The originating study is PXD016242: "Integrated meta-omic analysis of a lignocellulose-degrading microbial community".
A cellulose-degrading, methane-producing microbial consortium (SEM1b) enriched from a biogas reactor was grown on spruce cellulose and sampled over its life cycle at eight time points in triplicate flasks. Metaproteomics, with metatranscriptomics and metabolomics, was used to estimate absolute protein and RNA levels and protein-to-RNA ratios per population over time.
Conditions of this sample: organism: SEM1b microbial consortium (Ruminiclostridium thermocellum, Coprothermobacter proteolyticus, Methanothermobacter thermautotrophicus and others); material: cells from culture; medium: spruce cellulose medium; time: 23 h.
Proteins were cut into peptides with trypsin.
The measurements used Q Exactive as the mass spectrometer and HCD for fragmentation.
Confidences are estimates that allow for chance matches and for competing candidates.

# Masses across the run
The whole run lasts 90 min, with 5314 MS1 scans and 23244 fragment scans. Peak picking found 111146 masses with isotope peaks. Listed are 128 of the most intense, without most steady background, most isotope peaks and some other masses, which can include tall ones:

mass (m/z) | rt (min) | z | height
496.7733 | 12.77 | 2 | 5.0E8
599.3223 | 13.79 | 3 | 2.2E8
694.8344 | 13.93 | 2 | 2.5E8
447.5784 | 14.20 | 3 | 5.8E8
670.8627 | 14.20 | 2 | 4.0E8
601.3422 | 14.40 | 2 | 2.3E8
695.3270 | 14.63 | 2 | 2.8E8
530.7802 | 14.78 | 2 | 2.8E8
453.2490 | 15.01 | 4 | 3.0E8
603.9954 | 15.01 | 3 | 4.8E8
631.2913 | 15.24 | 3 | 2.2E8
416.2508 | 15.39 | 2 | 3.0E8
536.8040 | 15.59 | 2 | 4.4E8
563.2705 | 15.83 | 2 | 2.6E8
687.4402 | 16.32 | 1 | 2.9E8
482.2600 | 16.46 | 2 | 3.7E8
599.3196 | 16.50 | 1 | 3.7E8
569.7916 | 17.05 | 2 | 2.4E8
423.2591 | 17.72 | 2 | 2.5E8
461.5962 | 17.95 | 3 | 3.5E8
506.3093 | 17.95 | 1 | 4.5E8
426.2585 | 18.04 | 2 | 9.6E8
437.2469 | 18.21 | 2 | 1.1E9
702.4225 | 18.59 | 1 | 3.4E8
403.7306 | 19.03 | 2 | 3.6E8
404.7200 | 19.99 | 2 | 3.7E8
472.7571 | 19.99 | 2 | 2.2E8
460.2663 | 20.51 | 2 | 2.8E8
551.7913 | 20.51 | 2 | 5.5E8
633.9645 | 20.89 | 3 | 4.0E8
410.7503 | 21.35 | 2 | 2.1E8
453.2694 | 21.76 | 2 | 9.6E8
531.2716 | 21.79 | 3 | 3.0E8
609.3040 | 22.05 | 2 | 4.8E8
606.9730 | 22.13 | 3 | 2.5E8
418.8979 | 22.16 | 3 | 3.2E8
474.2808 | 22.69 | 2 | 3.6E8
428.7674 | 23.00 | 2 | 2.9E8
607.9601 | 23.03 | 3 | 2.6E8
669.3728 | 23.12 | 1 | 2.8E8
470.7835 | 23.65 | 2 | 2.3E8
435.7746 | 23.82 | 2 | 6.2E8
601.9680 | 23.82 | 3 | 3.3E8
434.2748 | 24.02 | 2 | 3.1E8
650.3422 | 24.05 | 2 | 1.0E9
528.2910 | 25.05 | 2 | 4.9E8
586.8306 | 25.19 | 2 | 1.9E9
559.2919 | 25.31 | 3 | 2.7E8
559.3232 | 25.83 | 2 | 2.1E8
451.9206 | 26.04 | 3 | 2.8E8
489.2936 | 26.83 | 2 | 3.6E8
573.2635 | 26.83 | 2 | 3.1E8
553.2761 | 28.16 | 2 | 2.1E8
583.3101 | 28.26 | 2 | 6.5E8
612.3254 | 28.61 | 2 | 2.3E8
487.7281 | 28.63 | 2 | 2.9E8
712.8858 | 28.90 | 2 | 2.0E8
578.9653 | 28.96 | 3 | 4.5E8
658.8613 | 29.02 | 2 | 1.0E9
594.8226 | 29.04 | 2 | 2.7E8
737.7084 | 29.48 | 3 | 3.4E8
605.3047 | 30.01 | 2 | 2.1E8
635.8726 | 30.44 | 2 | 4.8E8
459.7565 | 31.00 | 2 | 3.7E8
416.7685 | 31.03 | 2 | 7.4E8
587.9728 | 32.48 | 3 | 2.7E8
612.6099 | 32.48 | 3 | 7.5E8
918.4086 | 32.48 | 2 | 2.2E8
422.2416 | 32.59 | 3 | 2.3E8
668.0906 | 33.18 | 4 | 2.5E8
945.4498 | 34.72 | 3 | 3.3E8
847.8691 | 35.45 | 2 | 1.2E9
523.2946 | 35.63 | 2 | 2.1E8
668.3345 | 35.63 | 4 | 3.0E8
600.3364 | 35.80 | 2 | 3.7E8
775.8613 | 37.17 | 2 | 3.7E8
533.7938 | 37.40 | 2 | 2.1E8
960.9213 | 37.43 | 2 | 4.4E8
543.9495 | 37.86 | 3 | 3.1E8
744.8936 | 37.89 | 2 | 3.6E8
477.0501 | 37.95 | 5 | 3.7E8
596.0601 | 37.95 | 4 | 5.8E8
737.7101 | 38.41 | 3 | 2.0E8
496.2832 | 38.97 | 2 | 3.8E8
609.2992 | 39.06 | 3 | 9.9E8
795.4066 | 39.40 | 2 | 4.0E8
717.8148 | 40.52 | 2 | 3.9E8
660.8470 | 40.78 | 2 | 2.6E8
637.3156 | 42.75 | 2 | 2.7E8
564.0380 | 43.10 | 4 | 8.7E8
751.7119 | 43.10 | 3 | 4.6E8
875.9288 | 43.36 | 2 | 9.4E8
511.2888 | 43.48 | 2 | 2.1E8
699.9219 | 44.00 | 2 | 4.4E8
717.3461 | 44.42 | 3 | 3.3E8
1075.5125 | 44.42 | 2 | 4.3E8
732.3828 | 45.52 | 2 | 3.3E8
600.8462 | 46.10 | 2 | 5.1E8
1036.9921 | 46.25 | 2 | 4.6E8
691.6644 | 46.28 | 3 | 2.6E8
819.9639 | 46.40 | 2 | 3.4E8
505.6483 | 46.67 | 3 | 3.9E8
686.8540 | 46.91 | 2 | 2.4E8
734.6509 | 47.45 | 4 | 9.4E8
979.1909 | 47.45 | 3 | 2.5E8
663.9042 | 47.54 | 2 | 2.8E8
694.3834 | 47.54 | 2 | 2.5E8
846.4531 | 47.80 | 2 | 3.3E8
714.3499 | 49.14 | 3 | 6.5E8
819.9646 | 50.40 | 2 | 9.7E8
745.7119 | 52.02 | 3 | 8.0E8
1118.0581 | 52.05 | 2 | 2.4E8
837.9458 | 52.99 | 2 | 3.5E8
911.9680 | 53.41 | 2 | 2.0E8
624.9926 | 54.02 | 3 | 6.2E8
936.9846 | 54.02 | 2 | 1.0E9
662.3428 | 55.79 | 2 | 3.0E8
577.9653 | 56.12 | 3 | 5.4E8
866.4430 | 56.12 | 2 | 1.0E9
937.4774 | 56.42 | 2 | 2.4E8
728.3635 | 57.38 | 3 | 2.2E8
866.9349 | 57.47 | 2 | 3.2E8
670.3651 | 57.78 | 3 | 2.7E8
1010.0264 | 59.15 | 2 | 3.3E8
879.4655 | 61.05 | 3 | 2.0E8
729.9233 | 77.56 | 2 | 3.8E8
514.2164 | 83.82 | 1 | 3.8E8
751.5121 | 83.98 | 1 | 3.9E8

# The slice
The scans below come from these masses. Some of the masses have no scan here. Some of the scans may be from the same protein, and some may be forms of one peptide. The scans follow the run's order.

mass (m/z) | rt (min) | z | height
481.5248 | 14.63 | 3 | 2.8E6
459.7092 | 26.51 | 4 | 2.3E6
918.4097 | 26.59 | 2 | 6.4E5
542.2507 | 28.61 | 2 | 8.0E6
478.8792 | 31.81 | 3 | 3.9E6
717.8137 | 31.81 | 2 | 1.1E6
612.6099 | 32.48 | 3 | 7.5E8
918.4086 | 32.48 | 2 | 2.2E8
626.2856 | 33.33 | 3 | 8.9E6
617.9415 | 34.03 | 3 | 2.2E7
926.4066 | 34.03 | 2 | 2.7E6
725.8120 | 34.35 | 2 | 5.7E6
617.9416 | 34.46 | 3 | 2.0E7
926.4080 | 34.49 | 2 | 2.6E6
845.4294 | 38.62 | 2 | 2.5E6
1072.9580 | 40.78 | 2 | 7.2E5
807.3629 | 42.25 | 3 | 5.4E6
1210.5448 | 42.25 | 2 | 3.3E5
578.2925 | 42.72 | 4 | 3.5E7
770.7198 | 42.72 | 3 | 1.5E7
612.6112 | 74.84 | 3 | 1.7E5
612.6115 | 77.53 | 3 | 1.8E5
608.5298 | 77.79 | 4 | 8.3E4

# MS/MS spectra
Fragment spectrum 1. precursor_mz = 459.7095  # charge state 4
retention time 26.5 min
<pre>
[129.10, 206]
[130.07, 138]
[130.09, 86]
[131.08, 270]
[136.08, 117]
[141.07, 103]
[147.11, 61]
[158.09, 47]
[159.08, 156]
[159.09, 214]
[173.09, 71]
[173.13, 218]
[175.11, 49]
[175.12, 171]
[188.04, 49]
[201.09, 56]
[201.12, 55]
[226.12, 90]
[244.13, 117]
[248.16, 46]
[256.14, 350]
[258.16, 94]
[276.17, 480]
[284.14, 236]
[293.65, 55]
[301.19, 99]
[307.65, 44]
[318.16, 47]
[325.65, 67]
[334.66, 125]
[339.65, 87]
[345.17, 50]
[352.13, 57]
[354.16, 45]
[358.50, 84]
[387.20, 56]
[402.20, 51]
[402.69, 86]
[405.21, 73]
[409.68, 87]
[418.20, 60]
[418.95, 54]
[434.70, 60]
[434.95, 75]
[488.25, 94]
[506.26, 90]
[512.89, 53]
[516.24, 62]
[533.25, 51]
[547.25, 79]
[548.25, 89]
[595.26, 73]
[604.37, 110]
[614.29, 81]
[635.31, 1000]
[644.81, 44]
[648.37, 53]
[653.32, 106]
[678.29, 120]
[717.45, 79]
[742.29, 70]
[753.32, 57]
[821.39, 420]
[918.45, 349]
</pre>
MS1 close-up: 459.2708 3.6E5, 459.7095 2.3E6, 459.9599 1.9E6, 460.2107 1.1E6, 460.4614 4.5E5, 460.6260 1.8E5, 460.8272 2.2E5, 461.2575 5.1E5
Rank 1: GTDKM[+15.9949]FGM[+15.9949]PWFTETR - 99%
Explained peaks: 175.12: y1; 276.17: y2; 405.21: y3; 506.26: y4; 653.32: y5; 159.08: b2; 402.20: b4; 753.32: b7; 158.09: y1-NH3; 258.16: y2-H2O; 387.20: y3-H2O; 488.25: y4-H2O; 635.31: y5-H2O; 318.16: y5-H2O^2+; 821.39: y6-H2O; 918.45: y7-H2O; 533.25: y8-H2O^2+; 141.07: b2-H2O; 678.29: b6-H2O; 339.65: b6-H2O^2+; 131.08: a2; 244.13: int. DK; 256.14: int. PW-CO; 284.14: int. PW; 352.13: int. M[+15.9949]FG; 159.09: immonium W

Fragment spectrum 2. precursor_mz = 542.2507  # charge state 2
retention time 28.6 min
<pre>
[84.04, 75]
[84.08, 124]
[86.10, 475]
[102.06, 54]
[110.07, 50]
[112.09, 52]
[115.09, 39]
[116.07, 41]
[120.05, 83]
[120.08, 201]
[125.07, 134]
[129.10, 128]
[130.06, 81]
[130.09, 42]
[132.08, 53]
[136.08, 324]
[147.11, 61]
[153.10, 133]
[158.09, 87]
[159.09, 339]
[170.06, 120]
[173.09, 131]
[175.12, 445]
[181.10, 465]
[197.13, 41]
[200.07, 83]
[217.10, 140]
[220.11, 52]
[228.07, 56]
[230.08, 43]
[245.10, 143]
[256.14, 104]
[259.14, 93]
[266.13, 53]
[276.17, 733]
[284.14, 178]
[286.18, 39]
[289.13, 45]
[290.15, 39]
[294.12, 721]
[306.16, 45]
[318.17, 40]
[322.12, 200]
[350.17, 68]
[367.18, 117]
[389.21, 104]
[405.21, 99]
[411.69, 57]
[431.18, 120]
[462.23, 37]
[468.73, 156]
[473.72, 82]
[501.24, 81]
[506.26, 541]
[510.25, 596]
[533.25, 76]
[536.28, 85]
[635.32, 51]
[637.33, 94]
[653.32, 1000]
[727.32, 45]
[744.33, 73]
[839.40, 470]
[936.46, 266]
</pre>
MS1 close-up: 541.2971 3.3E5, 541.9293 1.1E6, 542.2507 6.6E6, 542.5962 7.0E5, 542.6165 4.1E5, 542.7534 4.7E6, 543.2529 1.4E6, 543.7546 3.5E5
Compared with scan 1, this peptide measures about 752.32 Da lighter. The peaks in common include scan 1's y1, y2, y3, y4 and y5.
Rank 1: M[+15.9949]PWFTETR - 99%
Explained peaks: 175.12: y1; 276.17: y2; 405.21: y3; 506.26: y4; 653.32: y5; 839.40: y6; 936.46: y7; 468.73: y7^2+; 245.10: b2; 431.18: b3; 158.09: y1-NH3; 259.14: y2-NH3; 635.32: y5-H2O; 411.69: y6-NH3^2+; 181.10: b2-CH4SO; 367.18: b3-CH4SO; 744.33: b6-CH4SO; 120.05: a1; 217.10: a2; 510.25: precursor-CH4SO^2+; 533.25: precursor-H2O^2+; 256.14: int. PW-CO; 284.14: int. PW; 84.04: immonium E-H2O; 102.06: immonium E; 112.09: immonium R-NH3; 120.08: immonium F; 159.09: immonium W

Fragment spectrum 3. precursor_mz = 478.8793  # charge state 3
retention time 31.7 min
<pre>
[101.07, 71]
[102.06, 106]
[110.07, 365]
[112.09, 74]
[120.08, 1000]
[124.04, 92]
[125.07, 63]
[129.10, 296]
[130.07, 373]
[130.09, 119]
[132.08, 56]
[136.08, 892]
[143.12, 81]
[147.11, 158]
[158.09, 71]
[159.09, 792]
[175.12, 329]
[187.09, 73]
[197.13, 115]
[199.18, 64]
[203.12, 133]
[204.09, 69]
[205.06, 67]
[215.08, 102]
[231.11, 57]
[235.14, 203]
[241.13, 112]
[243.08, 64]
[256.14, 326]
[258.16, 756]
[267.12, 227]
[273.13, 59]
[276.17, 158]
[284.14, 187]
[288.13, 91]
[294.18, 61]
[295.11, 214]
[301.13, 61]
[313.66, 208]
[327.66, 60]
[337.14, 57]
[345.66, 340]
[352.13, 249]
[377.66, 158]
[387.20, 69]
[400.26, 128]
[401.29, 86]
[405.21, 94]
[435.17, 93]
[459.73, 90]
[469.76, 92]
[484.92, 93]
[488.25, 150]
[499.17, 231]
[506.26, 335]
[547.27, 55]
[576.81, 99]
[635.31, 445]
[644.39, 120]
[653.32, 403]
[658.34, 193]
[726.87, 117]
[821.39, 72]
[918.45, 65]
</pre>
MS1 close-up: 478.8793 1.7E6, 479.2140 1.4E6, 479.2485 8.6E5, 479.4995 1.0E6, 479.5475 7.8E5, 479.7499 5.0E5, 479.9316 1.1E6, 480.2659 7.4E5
Compared with scan 2, the neutral mass is about 351.13 Da heavier. The peaks in common include that scan's y1, y2, y3, y4 and y5.
Rank 1: M[+15.9949]FGM[+15.9949]PWFTETR - 99%
Explained peaks: 175.12: y1; 276.17: y2; 405.21: y3; 506.26: y4; 653.32: y5; 295.11: b2; 352.13: b3; 499.17: b4; 158.09: y1-NH3; 258.16: y2-H2O; 387.20: y3-H2O; 488.25: y4-H2O; 635.31: y5-H2O; 821.39: y6-H2O; 918.45: y7-H2O; 459.73: y7-H2O^2+; 231.11: b2-CH4SO; 288.13: b3-CH4SO; 435.17: b4-CH4SO; 267.12: a2; 205.06: int. GM[+15.9949]; 256.14: int. PW-CO; 284.14: int. PW; 102.06: immonium E; 112.09: immonium R-NH3; 120.08: immonium F; 159.09: immonium W

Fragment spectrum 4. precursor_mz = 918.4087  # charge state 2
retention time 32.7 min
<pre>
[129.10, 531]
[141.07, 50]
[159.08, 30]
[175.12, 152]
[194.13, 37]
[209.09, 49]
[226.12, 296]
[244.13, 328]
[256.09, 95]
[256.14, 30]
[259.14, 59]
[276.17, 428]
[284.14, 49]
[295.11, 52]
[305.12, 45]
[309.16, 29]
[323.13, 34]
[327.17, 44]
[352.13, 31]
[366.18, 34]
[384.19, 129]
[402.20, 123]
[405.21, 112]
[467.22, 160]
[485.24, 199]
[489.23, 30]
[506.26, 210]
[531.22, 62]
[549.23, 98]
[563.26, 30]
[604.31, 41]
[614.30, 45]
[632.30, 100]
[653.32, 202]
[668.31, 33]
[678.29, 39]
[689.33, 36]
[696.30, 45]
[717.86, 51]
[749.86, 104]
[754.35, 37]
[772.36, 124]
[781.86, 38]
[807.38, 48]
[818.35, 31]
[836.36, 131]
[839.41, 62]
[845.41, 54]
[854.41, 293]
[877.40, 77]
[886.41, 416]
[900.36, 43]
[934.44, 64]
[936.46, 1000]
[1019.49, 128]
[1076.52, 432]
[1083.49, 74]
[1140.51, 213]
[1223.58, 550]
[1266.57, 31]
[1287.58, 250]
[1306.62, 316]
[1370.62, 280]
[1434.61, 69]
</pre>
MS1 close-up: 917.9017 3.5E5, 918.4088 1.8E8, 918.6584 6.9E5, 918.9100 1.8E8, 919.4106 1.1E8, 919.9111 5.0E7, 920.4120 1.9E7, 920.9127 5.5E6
Same neutral mass as scan 1, at another charge, but 6 min later. Recurring here: that scan's b2, b4, y1, y2, y3, y4 and y5.
Rank 1: GTDKM[+15.9949]FGM[+15.9949]PWFTETR - 99%
Explained peaks: 175.12: y1; 276.17: y2; 405.21: y3; 506.26: y4; 653.32: y5; 839.41: y6; 936.46: y7; 1083.49: y8; 1140.51: y9; 1287.58: y10; 1434.61: y11; 781.86: y12^2+; 159.08: b2; 402.20: b4; 549.23: b5; 696.30: b6; 900.36: b8; 259.14: y2-NH3; 489.23: y4-NH3; 1019.49: y8-CH4SO; 1076.52: y9-CH4SO; 1223.58: y10-CH4SO; 1370.62: y11-CH4SO; 749.86: y12-CH4SO^2+; 141.07: b2-H2O; 256.09: b3-H2O; 384.19: b4-H2O; 485.24: b5-CH4SO; 531.22: b5-H2O; 632.30: b6-CH4SO; 678.29: b6-H2O; 689.33: b7-CH4SO; 836.36: b8-CH4SO; 1266.57: b11-CH4SO; 668.31: a6; 886.41: precursor-CH4SO^2+; 244.13: int. DK; 256.14: int. PW-CO; 284.14: int. PW; 295.11: int. M[+15.9949]F; 352.13: int. M[+15.9949]FG

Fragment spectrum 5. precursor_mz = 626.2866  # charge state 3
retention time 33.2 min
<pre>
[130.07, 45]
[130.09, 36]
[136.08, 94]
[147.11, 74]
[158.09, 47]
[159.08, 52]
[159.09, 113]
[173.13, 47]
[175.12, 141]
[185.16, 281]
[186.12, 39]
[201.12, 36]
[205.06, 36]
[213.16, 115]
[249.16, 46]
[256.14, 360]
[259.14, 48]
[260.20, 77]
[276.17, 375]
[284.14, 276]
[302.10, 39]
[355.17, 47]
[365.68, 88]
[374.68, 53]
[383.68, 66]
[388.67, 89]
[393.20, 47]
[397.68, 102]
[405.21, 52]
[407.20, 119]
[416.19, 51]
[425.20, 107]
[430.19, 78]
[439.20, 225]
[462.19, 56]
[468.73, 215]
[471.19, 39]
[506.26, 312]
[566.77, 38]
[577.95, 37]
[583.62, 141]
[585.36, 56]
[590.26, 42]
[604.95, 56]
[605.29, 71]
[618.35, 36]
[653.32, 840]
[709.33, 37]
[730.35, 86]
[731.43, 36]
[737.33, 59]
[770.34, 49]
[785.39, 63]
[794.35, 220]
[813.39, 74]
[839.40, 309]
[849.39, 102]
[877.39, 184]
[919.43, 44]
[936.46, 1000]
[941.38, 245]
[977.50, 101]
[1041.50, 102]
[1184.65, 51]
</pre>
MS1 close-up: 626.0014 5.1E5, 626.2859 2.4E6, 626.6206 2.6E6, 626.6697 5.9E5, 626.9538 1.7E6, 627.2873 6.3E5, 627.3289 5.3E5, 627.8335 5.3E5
Compared with scan 1, the neutral mass is about 41.03 Da heavier. Shared peaks include scan 1's b2, y1, y2, y3, y4 and y5. Shifted by that mass: scan 1's b7 to 794.35.
Rank 1: GTDK[+57.0215]MFGM[+15.9949]PWFTETR - 60%; alternatively GTD[+57.0215]KMFGM[+15.9949]PWFTETR - 10%; alternatively GTDKM[+57.0215]FGM[+15.9949]PWFTETR - 5%
Explained peaks (top candidate): 175.12: y1; 276.17: y2; 405.21: y3; 506.26: y4; 653.32: y5; 839.40: y6; 936.46: y7; 468.73: y7^2+; 159.08: b2; 590.26: b5; 737.33: b6; 794.35: b7; 397.68: b7^2+; 941.38: b8; 471.19: b8^2+; 158.09: y1-NH3; 259.14: y2-NH3; 919.43: y7-NH3; 388.67: b7-H2O^2+; 877.39: b8-CH4SO; 462.19: b8-H2O^2+; 709.33: a6; 604.95: precursor-CH4SO^3+; 205.06: int. GM[+15.9949]; 256.14: int. PW-CO; 284.14: int. PW; 159.09: immonium W; 605.29: precursor-CH4SO^3+ M+1

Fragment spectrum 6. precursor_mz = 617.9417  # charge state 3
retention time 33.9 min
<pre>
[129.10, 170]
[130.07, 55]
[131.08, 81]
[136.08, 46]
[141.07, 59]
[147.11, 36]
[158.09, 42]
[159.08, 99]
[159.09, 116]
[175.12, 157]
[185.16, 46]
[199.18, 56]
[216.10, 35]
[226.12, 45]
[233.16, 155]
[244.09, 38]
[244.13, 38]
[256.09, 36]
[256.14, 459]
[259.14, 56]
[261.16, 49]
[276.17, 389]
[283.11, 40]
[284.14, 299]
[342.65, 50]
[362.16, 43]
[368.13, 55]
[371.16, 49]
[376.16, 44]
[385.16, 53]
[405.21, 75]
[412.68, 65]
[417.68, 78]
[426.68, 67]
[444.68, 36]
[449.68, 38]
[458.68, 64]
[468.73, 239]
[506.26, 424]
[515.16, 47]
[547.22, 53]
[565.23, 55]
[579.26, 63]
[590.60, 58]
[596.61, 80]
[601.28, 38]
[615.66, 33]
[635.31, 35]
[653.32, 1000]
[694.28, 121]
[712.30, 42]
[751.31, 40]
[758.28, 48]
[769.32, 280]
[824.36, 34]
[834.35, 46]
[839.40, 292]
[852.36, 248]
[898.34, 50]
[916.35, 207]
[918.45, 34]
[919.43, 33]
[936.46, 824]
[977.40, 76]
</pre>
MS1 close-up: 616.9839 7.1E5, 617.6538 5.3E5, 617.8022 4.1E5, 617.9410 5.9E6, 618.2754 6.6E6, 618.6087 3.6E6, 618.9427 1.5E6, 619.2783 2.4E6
Compared with scan 1, the neutral mass is about 15.99 Da heavier. Recurring here: that scan's b2, y1, y2, y3, y4 and y5. Shifted by that mass: scan 1's b7 to 769.32.
Rank 1: GTDKM[+31.9898]FGM[+15.9949]PWFTETR - 90%
Explained peaks: 175.12: y1; 276.17: y2; 405.21: y3; 506.26: y4; 653.32: y5; 839.40: y6; 936.46: y7; 468.73: y7^2+; 159.08: b2; 565.23: b5; 712.30: b6; 769.32: b7; 385.16: b7^2+; 916.35: b8; 458.68: b8^2+; 158.09: y1-NH3; 259.14: y2-NH3; 635.31: y5-H2O; 918.45: y7-H2O; 919.43: y7-NH3; 141.07: b2-H2O; 256.09: b3-H2O; 547.22: b5-H2O; 694.28: b6-H2O; 751.31: b7-H2O; 376.16: b7-H2O^2+; 852.36: b8-CH4SO; 898.34: b8-H2O; 449.68: b8-H2O^2+; 131.08: a2; 596.61: precursor-CH4SO^3+; 244.13: int. DK; 256.14: int. PW-CO; 284.14: int. PW; 368.13: int. M[+31.9898]FG; 515.16: int. M[+31.9898]FGM[+15.9949]; 159.09: immonium W

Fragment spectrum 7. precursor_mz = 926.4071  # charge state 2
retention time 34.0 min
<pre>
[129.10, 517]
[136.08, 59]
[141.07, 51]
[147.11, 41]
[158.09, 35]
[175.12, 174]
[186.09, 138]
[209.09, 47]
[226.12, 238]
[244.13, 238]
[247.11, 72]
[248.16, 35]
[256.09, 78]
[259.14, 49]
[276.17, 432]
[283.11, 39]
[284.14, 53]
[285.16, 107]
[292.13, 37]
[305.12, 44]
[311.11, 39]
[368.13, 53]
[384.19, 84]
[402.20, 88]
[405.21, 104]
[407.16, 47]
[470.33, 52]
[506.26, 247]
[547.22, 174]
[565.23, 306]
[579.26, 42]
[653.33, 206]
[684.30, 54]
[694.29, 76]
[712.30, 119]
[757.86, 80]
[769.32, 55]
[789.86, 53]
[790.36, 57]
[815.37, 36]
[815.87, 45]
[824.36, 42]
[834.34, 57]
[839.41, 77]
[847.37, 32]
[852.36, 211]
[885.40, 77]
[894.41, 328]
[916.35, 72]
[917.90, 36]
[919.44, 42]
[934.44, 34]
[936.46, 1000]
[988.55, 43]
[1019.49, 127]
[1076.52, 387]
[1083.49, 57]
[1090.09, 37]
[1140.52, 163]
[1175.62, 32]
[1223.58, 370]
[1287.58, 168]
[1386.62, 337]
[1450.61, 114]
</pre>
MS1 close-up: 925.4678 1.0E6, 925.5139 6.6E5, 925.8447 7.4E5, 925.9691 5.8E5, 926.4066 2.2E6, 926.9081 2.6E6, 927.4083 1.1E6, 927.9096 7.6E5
Same neutral mass as scan 6, in a different charge state and at about the same time. The peaks in common include scan 6's b8, y1, y2, y3, y4, y5, y6 and y7.
Rank 1: GTDKM[+31.9898]FGM[+15.9949]PWFTETR - 90%
Explained peaks: 175.12: y1; 276.17: y2; 405.21: y3; 506.26: y4; 653.33: y5; 839.41: y6; 936.46: y7; 1083.49: y8; 1140.52: y9; 1287.58: y10; 1450.61: y11; 789.86: y12^2+; 847.37: y13^2+; 402.20: b4; 565.23: b5; 712.30: b6; 769.32: b7; 916.35: b8; 158.09: y1-NH3; 259.14: y2-NH3; 919.44: y7-NH3; 1019.49: y8-CH4SO; 1076.52: y9-CH4SO; 1223.58: y10-CH4SO; 1386.62: y11-CH4SO; 757.86: y12-CH4SO^2+; 815.37: y13-CH4SO^2+; 141.07: b2-H2O; 256.09: b3-H2O; 384.19: b4-H2O; 547.22: b5-H2O; 694.29: b6-H2O; 852.36: b8-CH4SO; 684.30: a6; 894.41: precursor-CH4SO^2+; 917.90: precursor-NH3^2+; 244.13: int. DK; 283.11: int. M[+31.9898]F-CO; 284.14: int. PW; 292.13: int. KM[+31.9898]; 311.11: int. M[+31.9898]F; 368.13: int. M[+31.9898]FG; 407.16: int. DKM[+31.9898]; 790.36: y12^2+ M+1; 815.87: y13-CH4SO^2+ M+1

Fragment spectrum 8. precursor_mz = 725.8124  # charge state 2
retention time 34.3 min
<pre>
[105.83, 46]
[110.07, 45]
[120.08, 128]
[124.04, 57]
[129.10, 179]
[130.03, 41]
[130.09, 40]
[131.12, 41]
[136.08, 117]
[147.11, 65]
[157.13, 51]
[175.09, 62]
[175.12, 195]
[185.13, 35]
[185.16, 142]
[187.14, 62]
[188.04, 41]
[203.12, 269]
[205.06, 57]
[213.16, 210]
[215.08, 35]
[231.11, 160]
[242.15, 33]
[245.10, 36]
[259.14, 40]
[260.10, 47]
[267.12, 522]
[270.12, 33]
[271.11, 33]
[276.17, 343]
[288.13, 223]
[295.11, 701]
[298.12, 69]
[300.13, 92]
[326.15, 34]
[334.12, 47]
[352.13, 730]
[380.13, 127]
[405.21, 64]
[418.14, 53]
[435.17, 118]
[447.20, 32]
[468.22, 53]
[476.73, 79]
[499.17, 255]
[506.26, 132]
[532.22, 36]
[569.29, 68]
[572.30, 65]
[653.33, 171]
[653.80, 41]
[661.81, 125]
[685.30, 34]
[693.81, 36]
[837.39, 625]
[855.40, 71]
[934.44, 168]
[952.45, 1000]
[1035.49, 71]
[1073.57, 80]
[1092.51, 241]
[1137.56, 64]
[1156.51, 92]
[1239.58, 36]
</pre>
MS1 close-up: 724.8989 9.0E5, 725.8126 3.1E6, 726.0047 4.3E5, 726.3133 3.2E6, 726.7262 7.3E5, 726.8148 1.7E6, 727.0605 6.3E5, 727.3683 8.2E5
Against scan 3, the neutral mass is about 15.99 Da heavier. Recurring here: that scan's b4, y1, y2, y3, y4 and y5.
Rank 1: MFGM[+31.9898]PW[+15.9949]FTETR - 55%; alternatively M[+15.9949]FGMPW[+31.9898]FTETR - 20%; alternatively M[+15.9949]FGM[+31.9898]PWFTETR - 10%
Explained peaks (top candidate): 175.12: y1; 276.17: y2; 405.21: y3; 506.26: y4; 653.33: y5; 855.40: y6; 952.45: y7; 476.73: y7^2+; 499.17: b4; 259.14: y2-NH3; 837.39: y6-H2O; 934.44: y7-H2O; 447.20: int. PW[+15.9949]F; 120.08: immonium F

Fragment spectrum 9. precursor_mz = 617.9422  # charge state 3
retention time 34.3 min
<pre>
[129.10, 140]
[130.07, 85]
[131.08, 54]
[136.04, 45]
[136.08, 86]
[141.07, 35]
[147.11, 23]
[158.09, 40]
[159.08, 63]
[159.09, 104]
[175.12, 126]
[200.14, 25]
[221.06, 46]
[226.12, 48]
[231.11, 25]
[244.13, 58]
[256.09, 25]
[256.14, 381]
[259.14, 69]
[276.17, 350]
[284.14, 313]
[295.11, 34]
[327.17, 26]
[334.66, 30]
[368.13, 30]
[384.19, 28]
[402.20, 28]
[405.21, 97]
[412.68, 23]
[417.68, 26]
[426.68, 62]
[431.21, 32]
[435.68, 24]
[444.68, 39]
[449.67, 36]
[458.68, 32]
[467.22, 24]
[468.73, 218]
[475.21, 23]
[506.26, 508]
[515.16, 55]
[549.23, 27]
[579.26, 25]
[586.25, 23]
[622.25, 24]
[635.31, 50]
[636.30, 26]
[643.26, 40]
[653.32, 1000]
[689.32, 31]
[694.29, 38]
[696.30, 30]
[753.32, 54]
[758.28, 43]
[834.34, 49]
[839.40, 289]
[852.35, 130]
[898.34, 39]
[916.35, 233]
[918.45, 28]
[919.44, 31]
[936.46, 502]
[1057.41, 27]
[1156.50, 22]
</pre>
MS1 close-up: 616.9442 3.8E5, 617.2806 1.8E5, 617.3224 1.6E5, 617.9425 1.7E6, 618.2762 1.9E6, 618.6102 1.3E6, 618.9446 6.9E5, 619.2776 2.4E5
The same precursor as scan 6 and at about the same time. A modification may sit on another residue here, which would move the fragments between the two sites. The peaks in common include scan 6's y1, y2, y3, y4, y5, y6, y7 and y7^2+.
Rank 1: GTDKM[+15.9949]FGM[+31.9898]PWFTETR - 90%
Explained peaks: 175.12: y1; 276.17: y2; 405.21: y3; 506.26: y4; 653.32: y5; 327.17: y5^2+; 839.40: y6; 936.46: y7; 468.73: y7^2+; 1156.50: y9; 159.08: b2; 402.20: b4; 549.23: b5; 696.30: b6; 753.32: b7; 916.35: b8; 458.68: b8^2+; 158.09: y1-NH3; 259.14: y2-NH3; 635.31: y5-H2O; 636.30: y5-NH3; 918.45: y7-H2O; 141.07: b2-H2O; 256.09: b3-H2O; 384.19: b4-H2O; 689.32: b7-CH4SO; 852.35: b8-CH4SO; 898.34: b8-H2O; 449.67: b8-H2O^2+; 131.08: a2; 221.06: int. GM[+31.9898]; 244.13: int. DK; 256.14: int. PW-CO; 284.14: int. PW; 295.11: int. M[+15.9949]F; 368.13: int. FGM[+31.9898]; 431.21: int. PWF; 515.16: int. M[+15.9949]FGM[+31.9898]; 159.09: immonium W

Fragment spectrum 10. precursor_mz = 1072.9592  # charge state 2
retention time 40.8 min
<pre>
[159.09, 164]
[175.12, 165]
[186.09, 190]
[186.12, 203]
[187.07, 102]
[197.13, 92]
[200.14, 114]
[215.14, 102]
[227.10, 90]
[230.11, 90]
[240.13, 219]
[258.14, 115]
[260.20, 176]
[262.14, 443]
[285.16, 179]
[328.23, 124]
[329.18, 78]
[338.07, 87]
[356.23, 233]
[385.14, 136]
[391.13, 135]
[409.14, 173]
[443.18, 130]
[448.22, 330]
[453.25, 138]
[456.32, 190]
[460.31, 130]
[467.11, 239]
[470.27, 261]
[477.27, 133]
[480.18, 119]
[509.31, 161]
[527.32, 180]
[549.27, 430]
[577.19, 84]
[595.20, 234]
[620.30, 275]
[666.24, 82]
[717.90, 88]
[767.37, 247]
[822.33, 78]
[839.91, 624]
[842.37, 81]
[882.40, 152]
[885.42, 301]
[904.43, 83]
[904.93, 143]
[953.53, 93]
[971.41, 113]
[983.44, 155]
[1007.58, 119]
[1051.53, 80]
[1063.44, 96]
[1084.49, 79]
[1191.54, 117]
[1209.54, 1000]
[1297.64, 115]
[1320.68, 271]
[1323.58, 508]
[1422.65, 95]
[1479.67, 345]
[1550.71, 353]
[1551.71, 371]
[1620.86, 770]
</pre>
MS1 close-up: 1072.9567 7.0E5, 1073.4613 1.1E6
Rank 1: DAC[+47.9847]EKAGVNPETDFATWDK - 90%
Explained peaks: 262.14: y2; 448.22: y3; 549.27: y4; 620.30: y5; 767.37: y6; 882.40: y7; 983.44: y8; 1209.54: y10; 1323.58: y11; 1422.65: y12; 1479.67: y13; 1550.71: y14; 839.91: y15^2+; 904.43: y16^2+; 187.07: b2; 338.07: b3; 467.11: b4; 595.20: b5; 666.24: b6; 822.33: b8; 1191.54: y10-H2O; 971.41: y17-NH3^2+; 577.19: b5-H2O; 200.14: int. KA; 227.10: int. PE; 240.13: int. EK-H2O; 258.14: int. EK; 329.18: int. EKA; 356.23: int. KAGV; 391.13: int. C[+47.9847]EK-H2O; 409.14: int. C[+47.9847]EK; 443.18: int. PETD; 480.18: int. AC[+47.9847]EK; 159.09: immonium W; 904.93: y16^2+ M+1; 1551.71: y14 M+1

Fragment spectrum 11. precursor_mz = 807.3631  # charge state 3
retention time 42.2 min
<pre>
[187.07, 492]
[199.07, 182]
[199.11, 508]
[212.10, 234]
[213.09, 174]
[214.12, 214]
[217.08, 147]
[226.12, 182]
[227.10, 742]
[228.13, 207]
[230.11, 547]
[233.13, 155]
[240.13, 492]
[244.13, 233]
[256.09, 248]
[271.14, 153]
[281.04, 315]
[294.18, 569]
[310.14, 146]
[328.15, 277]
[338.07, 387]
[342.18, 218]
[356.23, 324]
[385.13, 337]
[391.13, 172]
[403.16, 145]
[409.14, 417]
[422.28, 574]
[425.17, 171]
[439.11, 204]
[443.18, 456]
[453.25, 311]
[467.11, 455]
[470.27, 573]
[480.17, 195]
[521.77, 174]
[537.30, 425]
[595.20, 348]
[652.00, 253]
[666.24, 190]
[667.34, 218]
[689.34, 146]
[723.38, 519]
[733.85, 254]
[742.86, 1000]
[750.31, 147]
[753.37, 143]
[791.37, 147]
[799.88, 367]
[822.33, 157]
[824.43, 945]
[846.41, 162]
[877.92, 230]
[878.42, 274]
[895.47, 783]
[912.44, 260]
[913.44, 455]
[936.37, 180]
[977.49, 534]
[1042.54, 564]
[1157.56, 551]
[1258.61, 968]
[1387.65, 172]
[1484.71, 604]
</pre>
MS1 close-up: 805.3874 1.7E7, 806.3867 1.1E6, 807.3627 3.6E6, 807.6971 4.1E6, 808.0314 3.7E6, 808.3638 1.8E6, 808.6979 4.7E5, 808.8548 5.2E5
Compared with scan 10, this peptide measures about 275.16 Da heavier. Recurring here: scan 10's b2, b3, b4, b5, b6 and b8. Moved by the same mass: scan 10's y2 to 537.30 (y4 here), y3 to 723.38 (y5 here), y4 to 824.43 (y6 here), y5 to 895.47 (y7 here), y6 to 1042.54 (y8 here).
Rank 1: DAC[+47.9847]EKAGVNPETDFATWDKFK - 90%
Explained peaks: 294.18: y2; 422.28: y3; 537.30: y4; 723.38: y5; 824.43: y6; 895.47: y7; 1042.54: y8; 521.77: y8^2+; 1157.56: y9; 1258.61: y10; 1387.65: y11; 1484.71: y12; 742.86: y12^2+; 799.88: y13^2+; 877.92: y15^2+; 913.44: y16^2+; 977.49: y17^2+; 187.07: b2; 338.07: b3; 467.11: b4; 595.20: b5; 666.24: b6; 822.33: b8; 936.37: b9; 733.85: y12-H2O^2+; 791.37: y13-NH3^2+; 439.11: a4; 199.07: int. TD-H2O; 199.11: int. PE-CO; 212.10: int. NP; 214.12: int. VN; 217.08: int. TD; 227.10: int. PE; 228.13: int. AGV; 244.13: int. DK; 271.14: int. GVN; 281.04: int. C[+47.9847]E; 310.14: int. PET-H2O; 328.15: int. PET; 342.18: int. AGVN; 356.23: int. KAGV; 391.13: int. C[+47.9847]EK-H2O; 403.16: int. TWD; 409.14: int. C[+47.9847]EK; 443.18: int. PETD; 480.17: int. AC[+47.9847]EK; 878.42: y15^2+ M+1

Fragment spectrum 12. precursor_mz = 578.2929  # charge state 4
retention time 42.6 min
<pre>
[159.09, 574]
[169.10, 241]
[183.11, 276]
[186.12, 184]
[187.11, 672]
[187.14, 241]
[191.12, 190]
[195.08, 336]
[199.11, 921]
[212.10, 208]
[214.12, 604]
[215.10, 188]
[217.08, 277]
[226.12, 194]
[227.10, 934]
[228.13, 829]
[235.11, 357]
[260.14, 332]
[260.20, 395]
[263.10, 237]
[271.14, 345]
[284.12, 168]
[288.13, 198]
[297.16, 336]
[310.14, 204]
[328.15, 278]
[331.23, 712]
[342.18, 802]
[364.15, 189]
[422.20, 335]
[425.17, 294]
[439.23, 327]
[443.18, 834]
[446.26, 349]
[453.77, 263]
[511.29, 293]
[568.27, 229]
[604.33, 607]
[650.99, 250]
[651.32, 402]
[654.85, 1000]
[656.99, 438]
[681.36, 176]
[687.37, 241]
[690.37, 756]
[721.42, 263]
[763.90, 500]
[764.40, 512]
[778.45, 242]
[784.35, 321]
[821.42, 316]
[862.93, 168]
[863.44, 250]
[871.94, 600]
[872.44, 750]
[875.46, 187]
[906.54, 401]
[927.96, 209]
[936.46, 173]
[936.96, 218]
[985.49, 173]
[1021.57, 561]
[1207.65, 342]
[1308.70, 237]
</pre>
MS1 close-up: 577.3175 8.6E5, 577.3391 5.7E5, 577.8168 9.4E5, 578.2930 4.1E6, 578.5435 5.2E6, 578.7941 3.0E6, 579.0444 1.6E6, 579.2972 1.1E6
Rank 1: AGVNPETDFATWDK[+57.0215]FKDALK - 35%; alternatively AGVNPETDFATWDKFK[+57.0215]DALK - 35%
Explained peaks (top candidate): 260.20: y2; 331.23: y3; 446.26: y4; 721.42: y6; 906.54: y7; 453.77: y7^2+; 1021.57: y8; 511.29: y8^2+; 1207.65: y9; 604.33: y9^2+; 1308.70: y10; 654.85: y10^2+; 690.37: y11^2+; 763.90: y12^2+; 821.42: y13^2+; 871.94: y14^2+; 936.46: y15^2+; 656.99: y16^3+; 228.13: b3; 342.18: b4; 439.23: b5; 568.27: b6; 784.35: b8; 681.36: y11-H2O^2+; 862.93: y14-H2O^2+; 422.20: b5-NH3; 186.12: int. VN-CO; 199.11: int. PE-CO; 212.10: int. NP; 214.12: int. VN; 217.08: int. TD; 227.10: int. PE; 235.11: int. DF-CO; 260.14: int. TW-CO; 263.10: int. DF; 271.14: int. GVN; 288.13: int. TW; 310.14: int. PET-H2O; 328.15: int. PET; 364.15: int. TDF; 443.18: int. PETD; 159.09: immonium W; 764.40: y12^2+ M+1; 863.44: y14-H2O^2+ M+1; 872.44: y14^2+ M+1; 936.96: y15^2+ M+1

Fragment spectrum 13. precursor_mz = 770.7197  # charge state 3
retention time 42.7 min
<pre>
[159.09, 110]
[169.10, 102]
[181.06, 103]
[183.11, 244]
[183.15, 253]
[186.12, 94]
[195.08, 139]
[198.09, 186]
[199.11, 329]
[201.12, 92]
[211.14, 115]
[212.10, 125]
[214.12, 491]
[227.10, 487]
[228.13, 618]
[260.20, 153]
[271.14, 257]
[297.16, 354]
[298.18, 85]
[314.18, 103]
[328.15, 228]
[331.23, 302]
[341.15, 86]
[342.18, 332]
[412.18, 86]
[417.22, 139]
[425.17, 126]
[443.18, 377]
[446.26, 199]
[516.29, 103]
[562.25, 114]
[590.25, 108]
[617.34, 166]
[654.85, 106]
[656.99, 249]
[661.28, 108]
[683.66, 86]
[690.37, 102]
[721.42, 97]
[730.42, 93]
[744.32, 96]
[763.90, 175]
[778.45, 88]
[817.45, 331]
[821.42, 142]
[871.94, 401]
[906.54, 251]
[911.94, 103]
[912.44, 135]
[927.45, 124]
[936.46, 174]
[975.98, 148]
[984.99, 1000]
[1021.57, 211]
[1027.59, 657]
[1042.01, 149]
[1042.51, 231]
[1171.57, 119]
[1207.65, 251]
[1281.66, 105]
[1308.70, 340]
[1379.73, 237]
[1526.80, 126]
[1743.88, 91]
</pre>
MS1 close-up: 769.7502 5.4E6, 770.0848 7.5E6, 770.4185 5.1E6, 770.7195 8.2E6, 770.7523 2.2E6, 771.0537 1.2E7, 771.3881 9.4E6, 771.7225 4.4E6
Rank 1: AGVNPETDFATWDKFK[+57.0215]DALK - 35%; alternatively AGVNPETDFATWDK[+57.0215]FKDALK - 35%
Explained peaks (top candidate): 260.20: y2; 331.23: y3; 446.26: y4; 778.45: y6; 906.54: y7; 1021.57: y8; 1207.65: y9; 1308.70: y10; 654.85: y10^2+; 1379.73: y11; 690.37: y11^2+; 1526.80: y12; 763.90: y12^2+; 821.42: y13^2+; 871.94: y14^2+; 936.46: y15^2+; 984.99: y16^2+; 1042.01: y17^2+; 228.13: b3; 342.18: b4; 927.45: y15-H2O^2+; 975.98: y16-H2O^2+; 314.18: a4; 186.12: int. VN-CO; 199.11: int. PE-CO; 212.10: int. NP; 214.12: int. VN; 227.10: int. PE; 271.14: int. GVN; 328.15: int. PET; 341.15: int. NPE; 443.18: int. PETD; 590.25: int. PETDF; 661.28: int. PETDFA; 159.09: immonium W; 1042.51: y17^2+ M+1

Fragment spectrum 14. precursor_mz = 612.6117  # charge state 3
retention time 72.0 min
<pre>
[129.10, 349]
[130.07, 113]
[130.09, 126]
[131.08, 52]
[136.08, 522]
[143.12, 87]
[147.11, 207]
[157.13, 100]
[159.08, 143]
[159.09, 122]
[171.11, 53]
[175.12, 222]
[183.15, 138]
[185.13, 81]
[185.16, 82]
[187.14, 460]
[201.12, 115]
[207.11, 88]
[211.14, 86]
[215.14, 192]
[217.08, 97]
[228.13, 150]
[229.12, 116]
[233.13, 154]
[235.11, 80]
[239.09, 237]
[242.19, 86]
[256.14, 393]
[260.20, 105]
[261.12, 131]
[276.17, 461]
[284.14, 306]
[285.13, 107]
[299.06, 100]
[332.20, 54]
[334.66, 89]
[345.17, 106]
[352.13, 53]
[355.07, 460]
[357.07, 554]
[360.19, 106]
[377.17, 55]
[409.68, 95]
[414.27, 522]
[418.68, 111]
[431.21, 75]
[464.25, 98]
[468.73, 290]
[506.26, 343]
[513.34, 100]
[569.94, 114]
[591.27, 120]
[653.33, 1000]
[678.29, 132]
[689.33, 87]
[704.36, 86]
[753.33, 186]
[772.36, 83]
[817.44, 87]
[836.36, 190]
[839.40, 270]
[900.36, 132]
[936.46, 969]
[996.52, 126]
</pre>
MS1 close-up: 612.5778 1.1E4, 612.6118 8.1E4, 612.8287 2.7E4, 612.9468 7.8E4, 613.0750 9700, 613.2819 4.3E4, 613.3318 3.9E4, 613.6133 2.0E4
The same neutral mass as scan 1, at another charge, but 45 min later. The peaks in common include scan 1's b2, b7, y1, y2, y4 and y5.
Rank 1: GTDKM[+15.9949]FGM[+15.9949]PWFTETR - 99%
Explained peaks: 175.12: y1; 276.17: y2; 506.26: y4; 653.33: y5; 839.40: y6; 936.46: y7; 468.73: y7^2+; 159.08: b2; 753.33: b7; 377.17: b7^2+; 900.36: b8; 678.29: b6-H2O; 689.33: b7-CH4SO; 836.36: b8-CH4SO; 131.08: a2; 591.27: precursor-CH4SO^3+; 352.13: int. M[+15.9949]FG; 431.21: int. PWF; 159.09: immonium W

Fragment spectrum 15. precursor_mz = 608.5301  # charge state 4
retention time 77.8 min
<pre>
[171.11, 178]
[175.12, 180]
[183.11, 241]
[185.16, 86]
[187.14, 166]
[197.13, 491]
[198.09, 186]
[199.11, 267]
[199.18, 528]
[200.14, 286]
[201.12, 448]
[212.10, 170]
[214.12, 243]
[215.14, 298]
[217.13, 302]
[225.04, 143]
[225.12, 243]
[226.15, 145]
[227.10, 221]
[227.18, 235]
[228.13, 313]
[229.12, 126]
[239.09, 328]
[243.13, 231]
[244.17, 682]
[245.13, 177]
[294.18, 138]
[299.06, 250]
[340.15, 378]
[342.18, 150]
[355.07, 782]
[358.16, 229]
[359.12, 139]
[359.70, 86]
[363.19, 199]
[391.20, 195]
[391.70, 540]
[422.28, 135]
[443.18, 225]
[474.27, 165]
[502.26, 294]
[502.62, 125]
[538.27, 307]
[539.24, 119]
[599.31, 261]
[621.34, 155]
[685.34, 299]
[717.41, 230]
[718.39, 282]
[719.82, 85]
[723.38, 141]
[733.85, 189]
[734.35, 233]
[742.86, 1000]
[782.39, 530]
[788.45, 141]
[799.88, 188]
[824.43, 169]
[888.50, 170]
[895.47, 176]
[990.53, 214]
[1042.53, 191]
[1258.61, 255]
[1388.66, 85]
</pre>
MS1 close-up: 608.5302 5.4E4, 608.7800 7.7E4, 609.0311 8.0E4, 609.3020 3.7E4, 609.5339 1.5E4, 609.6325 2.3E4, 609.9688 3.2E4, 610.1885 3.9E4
Rank 1: DAC[+57.0215]EKAGVN[+0.9840]PETDFATWDKFK with an M+1 precursor - 60%; alternatively DAC[+57.0215]EKAGVNPETDFATWDKFK with an M+2 precursor - 30%
Explained peaks (top candidate): 294.18: y2; 422.28: y3; 723.38: y5; 824.43: y6; 895.47: y7; 1042.53: y8; 1258.61: y10; 742.86: y12^2+; 733.85: y12-H2O^2+; 734.35: y12-H2O^2+ M+1

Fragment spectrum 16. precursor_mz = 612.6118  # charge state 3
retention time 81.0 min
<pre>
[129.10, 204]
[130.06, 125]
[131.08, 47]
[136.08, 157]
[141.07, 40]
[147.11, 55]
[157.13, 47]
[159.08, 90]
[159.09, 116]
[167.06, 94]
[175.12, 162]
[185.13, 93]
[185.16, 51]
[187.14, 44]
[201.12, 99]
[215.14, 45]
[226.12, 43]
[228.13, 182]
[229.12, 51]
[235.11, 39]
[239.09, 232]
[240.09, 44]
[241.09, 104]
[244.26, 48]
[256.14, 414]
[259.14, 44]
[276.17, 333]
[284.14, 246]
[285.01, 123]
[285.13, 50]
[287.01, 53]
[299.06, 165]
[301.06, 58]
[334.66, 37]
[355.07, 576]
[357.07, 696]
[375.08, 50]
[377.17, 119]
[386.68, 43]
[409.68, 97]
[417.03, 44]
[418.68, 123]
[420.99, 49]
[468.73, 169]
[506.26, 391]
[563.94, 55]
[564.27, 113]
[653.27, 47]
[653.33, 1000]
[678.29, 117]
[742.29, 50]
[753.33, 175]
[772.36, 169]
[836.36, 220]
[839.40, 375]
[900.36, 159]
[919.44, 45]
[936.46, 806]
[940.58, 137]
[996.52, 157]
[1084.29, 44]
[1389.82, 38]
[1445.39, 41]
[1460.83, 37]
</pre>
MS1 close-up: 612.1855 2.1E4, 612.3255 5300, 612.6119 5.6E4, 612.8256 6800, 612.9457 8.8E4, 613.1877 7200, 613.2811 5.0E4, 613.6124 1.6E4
Same precursor as scan 14, but 9 min later. Recurring here: scan 14's b8, y1, y2, y4, y5, y6, y7 and y7^2+.
Rank 1: GTDKM[+15.9949]FGM[+15.9949]PWFTETR - 99%
Explained peaks: 175.12: y1; 276.17: y2; 506.26: y4; 653.33: y5; 839.40: y6; 936.46: y7; 468.73: y7^2+; 159.08: b2; 753.33: b7; 377.17: b7^2+; 900.36: b8; 259.14: y2-NH3; 141.07: b2-H2O; 678.29: b6-H2O; 836.36: b8-CH4SO; 131.08: a2; 256.14: int. PW-CO; 284.14: int. PW; 159.09: immonium W

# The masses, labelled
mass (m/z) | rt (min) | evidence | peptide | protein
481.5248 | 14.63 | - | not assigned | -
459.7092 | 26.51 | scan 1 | GTDKM[+15.9949]FGM[+15.9949]PWFTETR | Extracellular solute-binding protein family 1 (A3DE73)
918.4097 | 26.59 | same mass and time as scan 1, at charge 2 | GTDKM[+15.9949]FGM[+15.9949]PWFTETR | Extracellular solute-binding protein family 1 (A3DE73)
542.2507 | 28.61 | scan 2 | M[+15.9949]PWFTETR | Extracellular solute-binding protein family 1 (A3DE73)
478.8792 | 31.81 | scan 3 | M[+15.9949]FGM[+15.9949]PWFTETR | Extracellular solute-binding protein family 1 (A3DE73)
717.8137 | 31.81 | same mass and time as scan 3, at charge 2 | M[+15.9949]FGM[+15.9949]PWFTETR | Extracellular solute-binding protein family 1 (A3DE73)
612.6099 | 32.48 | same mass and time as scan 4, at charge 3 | GTDKM[+15.9949]FGM[+15.9949]PWFTETR | Extracellular solute-binding protein family 1 (A3DE73)
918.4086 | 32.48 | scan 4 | GTDKM[+15.9949]FGM[+15.9949]PWFTETR | Extracellular solute-binding protein family 1 (A3DE73)
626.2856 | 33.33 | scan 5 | GTDK[+57.0215]MFGM[+15.9949]PWFTETR (uncertain) | Extracellular solute-binding protein family 1 (A3DE73), if the peptide is right
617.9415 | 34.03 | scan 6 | GTDKM[+31.9898]FGM[+15.9949]PWFTETR | Extracellular solute-binding protein family 1 (A3DE73)
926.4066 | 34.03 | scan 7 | GTDKM[+31.9898]FGM[+15.9949]PWFTETR | Extracellular solute-binding protein family 1 (A3DE73)
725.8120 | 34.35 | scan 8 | MFGM[+31.9898]PW[+15.9949]FTETR (site uncertain) | Extracellular solute-binding protein family 1 (A3DE73)
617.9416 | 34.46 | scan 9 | GTDKM[+15.9949]FGM[+31.9898]PWFTETR | Extracellular solute-binding protein family 1 (A3DE73)
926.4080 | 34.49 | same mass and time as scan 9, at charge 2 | GTDKM[+15.9949]FGM[+31.9898]PWFTETR | Extracellular solute-binding protein family 1 (A3DE73)
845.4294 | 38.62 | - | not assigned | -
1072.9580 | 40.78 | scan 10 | DAC[+47.9847]EKAGVNPETDFATWDK | Extracellular solute-binding protein family 1 (A3DE73)
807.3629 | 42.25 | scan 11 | DAC[+47.9847]EKAGVNPETDFATWDKFK | Extracellular solute-binding protein family 1 (A3DE73)
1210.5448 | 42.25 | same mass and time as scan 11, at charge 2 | DAC[+47.9847]EKAGVNPETDFATWDKFK | Extracellular solute-binding protein family 1 (A3DE73)
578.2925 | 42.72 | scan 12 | AGVNPETDFATWDK[+57.0215]FKDALK (only a guess) | Extracellular solute-binding protein family 1 (A3DE73), if the peptide is right
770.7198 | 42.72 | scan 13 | AGVNPETDFATWDKFK[+57.0215]DALK (only a guess) | Extracellular solute-binding protein family 1 (A3DE73), if the peptide is right
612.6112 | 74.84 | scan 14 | GTDKM[+15.9949]FGM[+15.9949]PWFTETR | Extracellular solute-binding protein family 1 (A3DE73)
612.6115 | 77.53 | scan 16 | GTDKM[+15.9949]FGM[+15.9949]PWFTETR | Extracellular solute-binding protein family 1 (A3DE73)
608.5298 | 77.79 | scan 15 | DAC[+57.0215]EKAGVN[+0.9840]PETDFATWDKFK with an M+1 precursor (uncertain) | Extracellular solute-binding protein family 1 (A3DE73)

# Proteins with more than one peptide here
- Scans 1, 2, 3, 4, 6, 7, 8, 9, 10, 11, 14, 15 and 16: 5 peptides of Extracellular solute-binding protein family 1 (Cthe_1020, A3DE73, Acetivibrio thermocellus). These scans cover residues 151-165 and 172-192 of its 459 residues. Scans 5, 12 and 13 may belong here too.